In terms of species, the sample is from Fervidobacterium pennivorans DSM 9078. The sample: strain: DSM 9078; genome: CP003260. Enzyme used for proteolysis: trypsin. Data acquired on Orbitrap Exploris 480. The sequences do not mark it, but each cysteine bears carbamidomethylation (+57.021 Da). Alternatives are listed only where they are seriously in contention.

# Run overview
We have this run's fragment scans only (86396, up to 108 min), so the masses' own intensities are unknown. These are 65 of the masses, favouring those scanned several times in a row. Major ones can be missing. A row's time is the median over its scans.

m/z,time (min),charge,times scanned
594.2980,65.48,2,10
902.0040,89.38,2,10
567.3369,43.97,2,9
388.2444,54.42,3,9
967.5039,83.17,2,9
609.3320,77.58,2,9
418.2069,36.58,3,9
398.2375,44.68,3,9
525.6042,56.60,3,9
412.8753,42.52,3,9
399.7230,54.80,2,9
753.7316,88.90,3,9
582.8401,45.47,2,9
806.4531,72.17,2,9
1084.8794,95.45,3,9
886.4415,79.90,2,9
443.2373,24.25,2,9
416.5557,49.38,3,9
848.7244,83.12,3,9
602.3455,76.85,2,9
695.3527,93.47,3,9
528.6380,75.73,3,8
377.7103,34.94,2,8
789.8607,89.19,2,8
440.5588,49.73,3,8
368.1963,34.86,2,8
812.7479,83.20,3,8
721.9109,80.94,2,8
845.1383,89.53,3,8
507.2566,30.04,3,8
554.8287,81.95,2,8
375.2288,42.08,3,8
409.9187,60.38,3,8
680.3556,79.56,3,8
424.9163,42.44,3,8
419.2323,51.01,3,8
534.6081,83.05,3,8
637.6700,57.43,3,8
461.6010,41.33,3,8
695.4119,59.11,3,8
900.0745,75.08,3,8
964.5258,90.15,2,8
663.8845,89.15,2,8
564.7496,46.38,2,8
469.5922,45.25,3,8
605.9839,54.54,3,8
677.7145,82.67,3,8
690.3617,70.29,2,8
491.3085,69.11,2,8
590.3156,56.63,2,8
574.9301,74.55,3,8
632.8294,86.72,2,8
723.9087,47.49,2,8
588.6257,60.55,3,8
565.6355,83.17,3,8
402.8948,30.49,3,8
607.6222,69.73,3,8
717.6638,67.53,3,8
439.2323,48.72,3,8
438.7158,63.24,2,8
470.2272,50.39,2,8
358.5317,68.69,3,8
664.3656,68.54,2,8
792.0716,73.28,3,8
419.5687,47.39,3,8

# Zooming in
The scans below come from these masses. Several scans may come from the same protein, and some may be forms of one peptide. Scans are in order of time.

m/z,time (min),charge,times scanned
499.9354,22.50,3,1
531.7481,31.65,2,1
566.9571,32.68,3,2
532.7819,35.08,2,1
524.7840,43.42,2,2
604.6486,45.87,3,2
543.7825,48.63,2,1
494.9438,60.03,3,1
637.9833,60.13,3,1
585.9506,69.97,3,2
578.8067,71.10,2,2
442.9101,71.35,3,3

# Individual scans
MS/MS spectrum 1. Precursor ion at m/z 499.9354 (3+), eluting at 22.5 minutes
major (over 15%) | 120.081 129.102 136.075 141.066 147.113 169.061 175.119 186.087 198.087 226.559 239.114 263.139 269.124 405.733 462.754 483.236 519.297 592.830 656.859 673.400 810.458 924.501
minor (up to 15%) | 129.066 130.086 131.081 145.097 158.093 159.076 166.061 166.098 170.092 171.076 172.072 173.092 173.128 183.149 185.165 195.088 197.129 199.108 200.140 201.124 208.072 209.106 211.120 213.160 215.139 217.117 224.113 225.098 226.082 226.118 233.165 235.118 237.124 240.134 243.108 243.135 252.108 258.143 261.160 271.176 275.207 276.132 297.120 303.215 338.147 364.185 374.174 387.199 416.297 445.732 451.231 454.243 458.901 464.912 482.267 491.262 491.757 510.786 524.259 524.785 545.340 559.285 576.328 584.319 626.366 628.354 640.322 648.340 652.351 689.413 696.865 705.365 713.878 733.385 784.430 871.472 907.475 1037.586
Putative peptide: ANGAFLNHQEIKR
Assignment confidence: 0.99
Peak labels: 175.119 = y1; 303.215 = y2; 416.297 = y3; 545.340 = y4; 673.400 = y5; 810.458 = y6; 405.733 = y6++; 924.501 = y7; 462.754 = y7++; 1037.586 = y8; 519.297 = y8++; 592.830 = y9++; 628.354 = y10++; 656.859 = y11++; 713.878 = y12++; 186.087 = b2; 243.108 = b3; 200.140 = y3-NH3++; 907.475 = y7-NH3; 454.243 = y7-NH3++; 510.786 = y8-NH3++; 584.319 = y9-NH3++; 648.340 = y11-NH3++; 705.365 = y12-NH3++; 169.061 = b2-NH3; 225.098 = b3-H2O; 226.082 = b3-NH3; 297.120 = b4-NH3; 158.093 = a2; 276.132 = internal-GAF; 120.081 = imm(F)

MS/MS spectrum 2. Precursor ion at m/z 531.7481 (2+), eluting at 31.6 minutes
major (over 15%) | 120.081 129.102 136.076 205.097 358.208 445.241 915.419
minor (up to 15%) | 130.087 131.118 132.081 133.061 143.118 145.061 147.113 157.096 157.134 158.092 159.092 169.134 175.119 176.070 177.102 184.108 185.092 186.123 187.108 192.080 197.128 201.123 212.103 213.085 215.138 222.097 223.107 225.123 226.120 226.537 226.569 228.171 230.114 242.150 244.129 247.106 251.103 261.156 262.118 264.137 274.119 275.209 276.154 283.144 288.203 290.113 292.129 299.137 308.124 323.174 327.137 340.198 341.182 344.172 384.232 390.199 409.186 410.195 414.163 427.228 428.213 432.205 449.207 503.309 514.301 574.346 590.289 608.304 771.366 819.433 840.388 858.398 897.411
Putative peptide: FGSYYSPNK
Assignment confidence: 0.99
Peak labels: 147.113 = y1; 261.156 = y2; 358.208 = y3; 445.241 = y4; 608.304 = y5; 771.366 = y6; 858.398 = y7; 915.419 = y8; 205.097 = b2; 292.129 = b3; 129.102 = y1-H2O; 130.087 = y1-NH3; 244.129 = y2-NH3; 340.198 = y3-H2O; 341.182 = y3-NH3; 427.228 = y4-H2O; 428.213 = y4-NH3; 590.289 = y5-H2O; 840.388 = y7-H2O; 897.411 = y8-H2O; 449.207 = y8-H2O++; 274.119 = b3-H2O; 177.102 = a2; 264.137 = a3; 145.061 = internal-GS; 157.096 = internal-SP-CO; 184.108 = internal-PN-CO; 185.092 = internal-SP; 212.103 = internal-PN; 223.107 = internal-SY-CO; 251.103 = internal-SY; 290.113 = internal-GSY-H2O; 299.137 = internal-SPN; 308.124 = internal-GSY; 414.163 = internal-SYY; 120.081 = imm(F); 136.076 = imm(Y)

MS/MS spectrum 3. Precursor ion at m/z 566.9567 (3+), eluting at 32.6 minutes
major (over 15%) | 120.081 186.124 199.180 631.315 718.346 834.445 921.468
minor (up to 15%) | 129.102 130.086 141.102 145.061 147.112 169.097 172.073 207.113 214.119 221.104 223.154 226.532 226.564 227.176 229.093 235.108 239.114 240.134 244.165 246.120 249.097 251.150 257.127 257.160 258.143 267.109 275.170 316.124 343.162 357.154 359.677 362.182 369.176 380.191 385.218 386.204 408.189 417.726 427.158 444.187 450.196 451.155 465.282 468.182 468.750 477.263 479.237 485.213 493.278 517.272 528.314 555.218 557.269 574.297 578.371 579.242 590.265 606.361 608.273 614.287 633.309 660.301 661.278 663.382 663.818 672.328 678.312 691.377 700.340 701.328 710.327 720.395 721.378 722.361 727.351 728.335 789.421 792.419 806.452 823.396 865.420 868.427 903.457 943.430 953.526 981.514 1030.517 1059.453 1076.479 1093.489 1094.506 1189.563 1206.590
Putative peptide: IIEHLGGNFSGGNQQK
Assignment confidence: 0.99
Peak labels: 147.112 = y1; 275.170 = y2; 517.272 = y4; 574.297 = y5; 631.315 = y6; 718.346 = y7; 359.677 = y7++; 865.420 = y8; 1206.590 = y12; 672.328 = y13++; 227.176 = b2; 493.278 = b4; 606.361 = b5; 663.382 = b6; 720.395 = b7; 834.445 = b8; 417.726 = b8++; 981.514 = b9; 129.102 = y1-H2O; 130.086 = y1-NH3; 257.160 = y2-H2O; 258.143 = y2-NH3; 385.218 = y3-H2O; 386.204 = y3-NH3; 557.269 = y5-NH3; 614.287 = y6-NH3; 700.340 = y7-H2O; 701.328 = y7-NH3; 1076.479 = y11-NH3; 1189.563 = y12-NH3; 663.818 = y13-NH3++; 728.335 = y14-NH3++; 199.180 = a2; 465.282 = a4; 806.452 = a8; 953.526 = a9; 145.061 = internal-SG; 172.073 = internal-GN; 207.113 = internal-FS-CO; 223.154 = internal-HL-CO; 229.093 = internal-GGN; 235.108 = internal-FS; 239.114 = internal-EH-CO; 249.097 = internal-EH-H2O; 251.150 = internal-HL; 257.127 = internal-QQ; 267.109 = internal-EH; 316.124 = internal-SGGN; 357.154 = internal-GGNQ; 362.182 = internal-IEH-H2O; 380.191 = internal-IEH; 120.081 = imm(F)

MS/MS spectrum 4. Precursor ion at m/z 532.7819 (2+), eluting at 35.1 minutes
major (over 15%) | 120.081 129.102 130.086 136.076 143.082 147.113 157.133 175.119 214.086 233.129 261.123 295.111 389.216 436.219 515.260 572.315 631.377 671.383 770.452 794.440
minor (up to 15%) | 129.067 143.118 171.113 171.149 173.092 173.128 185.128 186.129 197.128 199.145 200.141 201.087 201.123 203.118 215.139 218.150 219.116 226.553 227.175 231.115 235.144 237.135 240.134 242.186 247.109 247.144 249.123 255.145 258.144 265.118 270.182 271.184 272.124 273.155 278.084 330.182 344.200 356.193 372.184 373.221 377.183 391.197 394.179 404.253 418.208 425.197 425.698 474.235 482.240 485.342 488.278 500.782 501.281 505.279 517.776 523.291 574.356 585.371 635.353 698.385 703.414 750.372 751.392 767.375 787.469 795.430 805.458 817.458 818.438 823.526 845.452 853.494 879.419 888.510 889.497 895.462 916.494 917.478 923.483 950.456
Putative peptide: FM(+15.99)VVAQPTR
Assignment confidence: 0.99
Peak labels: 175.119 = y1; 373.221 = y3; 501.281 = y4; 572.315 = y5; 671.383 = y6; 770.452 = y7; 295.111 = b2; 394.179 = b3; 356.193 = y3-NH3; 853.494 = y8-CH4SO; 330.182 = b3-CH4SO; 500.782 = parent-CH4SO++; 270.182 = internal-VVA; 120.081 = imm(F)

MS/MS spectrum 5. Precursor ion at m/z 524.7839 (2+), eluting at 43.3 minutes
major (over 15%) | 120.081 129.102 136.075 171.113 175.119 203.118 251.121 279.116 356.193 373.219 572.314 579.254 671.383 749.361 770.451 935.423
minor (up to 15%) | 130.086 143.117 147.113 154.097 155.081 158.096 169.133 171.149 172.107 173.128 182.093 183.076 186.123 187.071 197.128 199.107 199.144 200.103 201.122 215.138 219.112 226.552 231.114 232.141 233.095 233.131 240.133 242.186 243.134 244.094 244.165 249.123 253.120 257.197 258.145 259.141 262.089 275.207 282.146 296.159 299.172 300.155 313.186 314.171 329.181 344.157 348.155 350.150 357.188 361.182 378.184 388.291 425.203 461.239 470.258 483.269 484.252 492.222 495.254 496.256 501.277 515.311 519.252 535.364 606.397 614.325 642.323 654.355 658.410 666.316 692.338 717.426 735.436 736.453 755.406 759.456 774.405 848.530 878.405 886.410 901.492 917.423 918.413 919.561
Compared with scan 4, the neutral mass is about 16.00 Da lighter. Recurring here: scan 4's y1, y3, y4, y5, y6 and y7. Moved by the same mass: scan 4's b2 to 279.116, b3 to 378.184.
Putative peptide: FMVVAQPTR
Assignment confidence: 0.99
Peak labels: 175.119 = y1; 373.219 = y3; 501.277 = y4; 572.314 = y5; 671.383 = y6; 770.451 = y7; 901.492 = y8; 279.116 = b2; 378.184 = b3; 259.141 = y2-NH3; 356.193 = y3-NH3; 483.269 = y4-H2O; 484.252 = y4-NH3; 654.355 = y6-NH3; 251.121 = a2; 143.117 = internal-VA-CO; 171.113 = internal-VA; 171.149 = internal-VV-CO; 199.107 = internal-PT; 199.144 = internal-VV; 231.114 = internal-MV; 299.172 = internal-VAQ; 120.081 = imm(F)
Likely interfering peptide: QALEAFLKK (2+), giving 147.113 = y1; 200.103 = b2; 275.207 = y2; 313.186 = b3; 388.291 = y3; 606.397 = y5; 735.436 = y6; 919.561 = y8

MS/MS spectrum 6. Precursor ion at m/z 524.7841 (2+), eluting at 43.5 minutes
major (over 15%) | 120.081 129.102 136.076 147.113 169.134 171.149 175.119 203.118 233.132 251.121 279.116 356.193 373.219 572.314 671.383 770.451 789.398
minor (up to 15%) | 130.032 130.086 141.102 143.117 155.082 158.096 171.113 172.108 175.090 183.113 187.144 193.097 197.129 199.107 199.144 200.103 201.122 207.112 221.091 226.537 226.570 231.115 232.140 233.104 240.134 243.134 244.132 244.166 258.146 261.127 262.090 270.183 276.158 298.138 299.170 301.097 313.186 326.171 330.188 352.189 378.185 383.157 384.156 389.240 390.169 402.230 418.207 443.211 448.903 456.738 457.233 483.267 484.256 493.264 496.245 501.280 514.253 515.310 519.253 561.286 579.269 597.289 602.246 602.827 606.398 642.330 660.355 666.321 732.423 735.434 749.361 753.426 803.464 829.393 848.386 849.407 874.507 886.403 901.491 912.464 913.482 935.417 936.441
The same precursor as scan 5 and at about the same time. The peaks in common include that scan's b3, y1, y3, y4, y5, y6, y7 and y8.
Putative peptide: FMVVAQPTR
Assignment confidence: 0.99
Peak labels: 175.119 = y1; 373.219 = y3; 501.280 = y4; 572.314 = y5; 671.383 = y6; 770.451 = y7; 901.491 = y8; 279.116 = b2; 378.185 = b3; 356.193 = y3-NH3; 483.267 = y4-H2O; 484.256 = y4-NH3; 753.426 = y7-NH3; 251.121 = a2; 143.117 = internal-VA-CO; 171.113 = internal-VA; 171.149 = internal-VV-CO; 172.108 = internal-AQ-CO; 199.107 = internal-PT; 199.144 = internal-VV; 200.103 = internal-AQ; 231.115 = internal-MV; 270.183 = internal-VVA; 299.170 = internal-VAQ; 120.081 = imm(F)
Likely interfering peptide: M(+15.99)IEVGDLEK (2+), giving 147.113 = y1; 261.127 = b2; 276.158 = y2; 389.240 = y3; 390.169 = b3; 561.286 = y5; 660.355 = y6; 789.398 = y7

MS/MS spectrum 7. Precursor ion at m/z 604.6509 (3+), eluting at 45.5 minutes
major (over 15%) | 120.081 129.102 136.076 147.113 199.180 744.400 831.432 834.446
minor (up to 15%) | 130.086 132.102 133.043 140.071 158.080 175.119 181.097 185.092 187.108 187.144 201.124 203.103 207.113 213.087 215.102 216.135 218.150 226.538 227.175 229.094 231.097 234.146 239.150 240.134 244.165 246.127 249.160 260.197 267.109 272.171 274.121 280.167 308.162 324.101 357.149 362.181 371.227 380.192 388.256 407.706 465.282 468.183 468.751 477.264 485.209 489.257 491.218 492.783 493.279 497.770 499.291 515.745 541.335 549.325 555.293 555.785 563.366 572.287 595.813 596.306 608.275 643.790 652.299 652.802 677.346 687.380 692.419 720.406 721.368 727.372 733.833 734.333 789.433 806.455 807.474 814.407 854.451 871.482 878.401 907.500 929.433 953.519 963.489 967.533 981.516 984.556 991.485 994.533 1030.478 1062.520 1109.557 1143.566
Against scan 3, the neutral mass is about 113.08 Da heavier. The peaks in common include that scan's b2, b4, b7, b8 and b9. Moved by the same mass: scan 3's y1 to 260.197 (y2 here), y2 to 388.256 (y3 here), y5 to 687.380 (y6 here), y6 to 744.400 (y7 here), y7 to 831.432 (y8 here).
Putative peptide: IIEHLGGNFSGGNQQKL
Assignment confidence: 0.99
Peak labels: 132.102 = y1; 260.197 = y2; 388.256 = y3; 687.380 = y6; 744.400 = y7; 831.432 = y8; 227.175 = b2; 493.279 = b4; 720.406 = b7; 834.446 = b8; 981.516 = b9; 371.227 = y3-NH3; 499.291 = y4-NH3; 727.372 = y7-NH3; 814.407 = y8-NH3; 407.706 = y8-NH3++; 199.180 = a2; 465.282 = a4; 806.455 = a8; 953.519 = a9; 229.094 = internal-GGN; 357.149 = internal-GGNQ; 362.181 = internal-IEH-H2O; 380.192 = internal-IEH; 120.081 = imm(F)

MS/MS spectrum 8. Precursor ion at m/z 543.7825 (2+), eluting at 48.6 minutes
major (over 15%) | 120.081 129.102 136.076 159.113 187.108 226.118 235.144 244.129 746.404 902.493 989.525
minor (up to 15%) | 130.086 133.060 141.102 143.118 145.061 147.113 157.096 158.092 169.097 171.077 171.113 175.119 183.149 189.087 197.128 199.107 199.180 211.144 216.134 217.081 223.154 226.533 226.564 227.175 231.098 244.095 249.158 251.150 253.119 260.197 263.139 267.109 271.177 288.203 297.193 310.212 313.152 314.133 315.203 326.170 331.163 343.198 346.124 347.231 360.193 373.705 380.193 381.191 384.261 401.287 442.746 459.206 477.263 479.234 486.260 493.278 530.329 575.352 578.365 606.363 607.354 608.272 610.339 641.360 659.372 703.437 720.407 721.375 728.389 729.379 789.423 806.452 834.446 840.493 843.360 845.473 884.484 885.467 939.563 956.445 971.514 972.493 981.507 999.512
Against scan 3, this peptide measures about 612.30 Da lighter. Recurring here: that scan's b2, b4, b5, b7, b8 and b9. Shifted by that mass: scan 3's y8 to 253.119 (y2 here).
Putative peptide: IIEHLGGNFS
Assignment confidence: 0.70
Peak labels: 253.119 = y2; 227.175 = b2; 493.278 = b4; 606.363 = b5; 720.407 = b7; 834.446 = b8; 981.507 = b9; 843.360 = y8-NH3; 956.445 = y9-NH3; 199.180 = a2; 578.365 = a5; 806.452 = a8; 120.081 = imm(F)

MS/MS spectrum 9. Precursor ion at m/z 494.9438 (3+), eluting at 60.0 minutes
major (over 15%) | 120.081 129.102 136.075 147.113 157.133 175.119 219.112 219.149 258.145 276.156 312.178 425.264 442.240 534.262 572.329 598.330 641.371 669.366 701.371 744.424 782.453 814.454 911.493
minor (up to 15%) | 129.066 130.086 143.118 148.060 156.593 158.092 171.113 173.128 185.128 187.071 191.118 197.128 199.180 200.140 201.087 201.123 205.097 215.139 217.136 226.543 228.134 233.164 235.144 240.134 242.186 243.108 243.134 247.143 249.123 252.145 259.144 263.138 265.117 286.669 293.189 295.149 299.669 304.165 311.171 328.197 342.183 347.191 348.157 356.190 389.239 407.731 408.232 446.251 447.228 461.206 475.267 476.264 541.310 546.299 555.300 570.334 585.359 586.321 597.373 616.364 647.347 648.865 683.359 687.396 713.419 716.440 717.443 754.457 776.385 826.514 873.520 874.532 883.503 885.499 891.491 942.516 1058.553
Putative peptide: RGLDVGAIEFIHR
Assignment confidence: 0.99
Peak labels: 175.119 = y1; 312.178 = y2; 156.593 = y2++; 425.264 = y3; 572.329 = y4; 286.669 = y4++; 701.371 = y5; 814.454 = y6; 407.731 = y6++; 885.499 = y7; 942.516 = y8; 442.240 = b4; 541.310 = b5; 598.330 = b6; 299.669 = b6++; 669.366 = b7; 782.453 = b8; 911.493 = b9; 1058.553 = b10; 586.321 = b11++; 158.092 = y1-NH3; 295.149 = y2-NH3; 408.232 = y3-NH3; 555.300 = y4-NH3; 683.359 = y5-H2O; 342.183 = y5-H2O++; 570.334 = a6; 641.371 = a7; 754.457 = a8; 883.503 = a9; 129.066 = internal-GA; 143.118 = internal-GL-CO; 157.133 = internal-AI-CO; 171.113 = internal-GL; 185.128 = internal-AI; 215.139 = internal-IE-CO; 228.134 = internal-VGA; 243.134 = internal-IE; 120.081 = imm(F)

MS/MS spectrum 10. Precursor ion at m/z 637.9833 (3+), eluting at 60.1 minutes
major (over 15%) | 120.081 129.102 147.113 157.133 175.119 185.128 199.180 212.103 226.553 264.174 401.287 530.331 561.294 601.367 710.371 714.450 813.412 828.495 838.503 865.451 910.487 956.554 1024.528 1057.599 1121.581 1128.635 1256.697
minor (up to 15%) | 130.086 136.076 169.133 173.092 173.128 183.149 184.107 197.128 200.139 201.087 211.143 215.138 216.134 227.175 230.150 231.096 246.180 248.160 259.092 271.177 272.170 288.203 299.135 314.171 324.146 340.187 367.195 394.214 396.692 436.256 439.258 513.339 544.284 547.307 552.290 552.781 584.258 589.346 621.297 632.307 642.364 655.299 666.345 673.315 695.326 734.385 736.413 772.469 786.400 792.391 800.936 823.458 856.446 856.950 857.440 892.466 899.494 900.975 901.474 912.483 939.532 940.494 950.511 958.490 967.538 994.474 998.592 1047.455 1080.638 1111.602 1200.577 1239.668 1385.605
Putative peptide: RYTAELMEEFDVRPR
Assignment confidence: 0.60
Peak labels: 175.119 = y1; 272.170 = y2; 264.174 = y4++; 642.364 = y5; 621.297 = b5; 734.385 = b6; 994.474 = b8; 1385.605 = b11; 632.307 = parent-NH3+++; 120.081 = imm(F); 136.076 = imm(Y)
Likely interfering peptide: TKGDAKGGALVVFGEYGLK (3+), giving 147.113 = y1; 230.150 = b2; 666.345 = y6; 813.412 = y7; 899.494 = b10; 912.483 = y8

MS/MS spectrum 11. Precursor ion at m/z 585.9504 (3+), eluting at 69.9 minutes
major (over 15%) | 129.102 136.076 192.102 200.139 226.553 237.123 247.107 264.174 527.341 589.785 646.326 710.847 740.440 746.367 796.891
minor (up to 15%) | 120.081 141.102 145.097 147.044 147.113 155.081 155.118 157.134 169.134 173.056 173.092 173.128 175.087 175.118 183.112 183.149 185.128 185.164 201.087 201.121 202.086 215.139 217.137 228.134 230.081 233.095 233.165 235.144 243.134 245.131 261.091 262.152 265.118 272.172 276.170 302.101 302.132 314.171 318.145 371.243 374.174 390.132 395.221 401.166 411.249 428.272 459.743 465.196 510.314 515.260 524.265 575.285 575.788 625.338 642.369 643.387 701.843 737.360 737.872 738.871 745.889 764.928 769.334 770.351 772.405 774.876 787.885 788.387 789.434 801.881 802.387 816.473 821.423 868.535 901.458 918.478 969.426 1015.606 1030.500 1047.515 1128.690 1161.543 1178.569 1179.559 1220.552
Putative peptide: YTAELMEEFDVRPR
Assignment confidence: 0.99
Peak labels: 175.118 = y1; 272.172 = y2; 428.272 = y3; 527.341 = y4; 264.174 = y4++; 642.369 = y5; 789.434 = y6; 395.221 = y6++; 918.478 = y7; 459.743 = y7++; 1047.515 = y8; 524.265 = y8++; 1178.569 = y9; 589.785 = y9++; 646.326 = y10++; 710.847 = y11++; 746.367 = y12++; 796.891 = y13++; 265.118 = b2; 465.196 = b4; 411.249 = y3-NH3; 510.314 = y4-NH3; 625.338 = y5-NH3; 772.405 = y6-NH3; 901.458 = y7-NH3; 1030.500 = y8-NH3; 515.260 = y8-H2O++; 1161.543 = y9-NH3; 701.843 = y11-H2O++; 737.360 = y12-H2O++; 787.885 = y13-H2O++; 247.107 = b2-H2O; 318.145 = b3-H2O; 237.123 = a2; 145.097 = internal-TA-CO; 155.081 = internal-TA-H2O; 173.092 = internal-TA; 201.087 = internal-AE; 215.139 = internal-EL-CO; 217.137 = internal-LM-CO; 233.095 = internal-ME-CO; 243.134 = internal-EL; 245.131 = internal-LM; 261.091 = internal-ME; 302.132 = internal-TAE; 314.171 = internal-AEL; 374.174 = internal-ELM; 390.132 = internal-MEE; 120.081 = imm(F); 136.076 = imm(Y); 788.387 = y13-H2O++ M+1
Likely interfering peptide: NIGDEVIFKPGGIIQR (3+), giving 228.134 = b2; 643.387 = y6; 740.440 = y7; 868.535 = y8; 1015.606 = y9; 1128.690 = y10

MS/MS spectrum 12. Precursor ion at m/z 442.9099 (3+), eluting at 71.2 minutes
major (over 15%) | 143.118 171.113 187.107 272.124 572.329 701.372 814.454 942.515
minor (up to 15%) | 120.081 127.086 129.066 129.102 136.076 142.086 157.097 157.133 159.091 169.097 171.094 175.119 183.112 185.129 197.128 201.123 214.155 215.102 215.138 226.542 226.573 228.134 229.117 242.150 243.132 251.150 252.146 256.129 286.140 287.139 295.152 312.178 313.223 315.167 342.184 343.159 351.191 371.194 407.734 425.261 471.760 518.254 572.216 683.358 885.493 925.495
Compared with scan 9, the neutral mass is about 156.10 Da lighter. Shared peaks include scan 9's y2, y3, y4, y5, y6, y6++, y7 and y8. Moved by the same mass: that scan's b4 to 286.140 (b3 here).
Putative peptide: GLDVGAIEFIHR
Assignment confidence: 0.99
Peak labels: 175.119 = y1; 312.178 = y2; 425.261 = y3; 572.329 = y4; 701.372 = y5; 351.191 = y5++; 814.454 = y6; 407.734 = y6++; 885.493 = y7; 942.515 = y8; 471.760 = y8++; 171.113 = b2; 286.140 = b3; 295.152 = y2-NH3; 683.358 = y5-H2O; 342.184 = y5-H2O++; 925.495 = y8-NH3; 143.118 = a2; 129.066 = internal-GA; 129.102 = internal-VG-CO; 157.097 = internal-VG; 157.133 = internal-AI-CO; 185.129 = internal-AI; 187.107 = internal-DV-CO; 201.123 = internal-LD-CO; 215.102 = internal-DV; 215.138 = internal-IE-CO; 228.134 = internal-VGA; 229.117 = internal-LD; 242.150 = internal-GAI; 243.132 = internal-IE; 251.150 = internal-IH; 272.124 = internal-DVG; 343.159 = internal-DVGA; 371.194 = internal-GAIE; 120.081 = imm(F)

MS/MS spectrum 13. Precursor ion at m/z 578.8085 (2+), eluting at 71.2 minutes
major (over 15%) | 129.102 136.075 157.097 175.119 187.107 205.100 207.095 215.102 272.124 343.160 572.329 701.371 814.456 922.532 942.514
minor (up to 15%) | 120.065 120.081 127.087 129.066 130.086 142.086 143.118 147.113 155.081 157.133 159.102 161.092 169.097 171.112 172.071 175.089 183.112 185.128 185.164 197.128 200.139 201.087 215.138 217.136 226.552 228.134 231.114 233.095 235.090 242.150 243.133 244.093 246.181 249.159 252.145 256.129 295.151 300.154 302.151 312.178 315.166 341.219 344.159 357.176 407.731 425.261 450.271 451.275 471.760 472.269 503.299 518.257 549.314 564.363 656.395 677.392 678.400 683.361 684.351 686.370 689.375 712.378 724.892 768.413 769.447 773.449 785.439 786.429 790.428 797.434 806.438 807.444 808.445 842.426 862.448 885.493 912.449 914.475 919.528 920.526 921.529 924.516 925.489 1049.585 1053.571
Relative to scan 12, this peptide measures about 170.11 Da lighter. Recurring here: that scan's y3, y4, y5, y6, y6++, y7, y8 and y8++.
Putative peptide: DVGAIEFIHR
Assignment confidence: 0.99
Peak labels: 175.119 = y1; 312.178 = y2; 425.261 = y3; 572.329 = y4; 701.371 = y5; 814.456 = y6; 407.731 = y6++; 885.493 = y7; 942.514 = y8; 471.760 = y8++; 215.102 = b2; 272.124 = b3; 343.160 = b4; 295.151 = y2-NH3; 683.361 = y5-H2O; 684.351 = y5-NH3; 797.434 = y6-NH3; 925.489 = y8-NH3; 187.107 = a2; 315.166 = a4; 129.066 = internal-GA; 129.102 = internal-VG-CO; 157.097 = internal-VG; 157.133 = internal-AI-CO; 185.128 = internal-AI; 215.138 = internal-IE-CO; 228.134 = internal-VGA; 242.150 = internal-GAI; 243.133 = internal-IE; 341.219 = internal-VGAI; 120.081 = imm(F)

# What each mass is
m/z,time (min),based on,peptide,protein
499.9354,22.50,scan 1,ANGAFLNHQEIKR,ATPase component of uncharacterized ABC-type transporter (H9U9H5)
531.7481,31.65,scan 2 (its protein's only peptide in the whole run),FGSYYSPNK,Phosphatidate cytidylyltransferase (H9U9N9) (rests on one peptide)
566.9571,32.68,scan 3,IIEHLGGNFSGGNQQK,ATPase component of uncharacterized ABC-type transporter (H9U9H5)
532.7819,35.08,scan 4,FM(+15.99)VVAQPTR,ATPase component of uncharacterized ABC-type transporter (H9U9H5)
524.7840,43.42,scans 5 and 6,FMVVAQPTR,ATPase component of uncharacterized ABC-type transporter (H9U9H5)
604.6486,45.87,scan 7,IIEHLGGNFSGGNQQKL,ATPase component of uncharacterized ABC-type transporter (H9U9H5)
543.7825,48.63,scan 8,IIEHLGGNFS (uncertain),"ATPase component of uncharacterized ABC-type transporter (H9U9H5), if the peptide is right"
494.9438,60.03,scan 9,RGLDVGAIEFIHR,ATPase component of uncharacterized ABC-type transporter (H9U9H5)
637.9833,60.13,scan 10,RYTAELMEEFDVRPR (uncertain),"ATPase component of uncharacterized ABC-type transporter (H9U9H5), if the peptide is right"
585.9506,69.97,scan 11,YTAELMEEFDVRPR,ATPase component of uncharacterized ABC-type transporter (H9U9H5)
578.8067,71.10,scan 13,DVGAIEFIHR,ATPase component of uncharacterized ABC-type transporter (H9U9H5)
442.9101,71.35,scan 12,GLDVGAIEFIHR,ATPase component of uncharacterized ABC-type transporter (H9U9H5)

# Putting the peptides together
- Scans 1, 3, 4, 5, 6, 7, 9, 11, 12 and 13: 8 peptides of ATPase component of uncharacterized ABC-type transporter (Ferpe_0005, H9U9H5). These scans cover residues 386-429 and 441-461 of its 529 residues. Scans 8 and 10 may belong here too.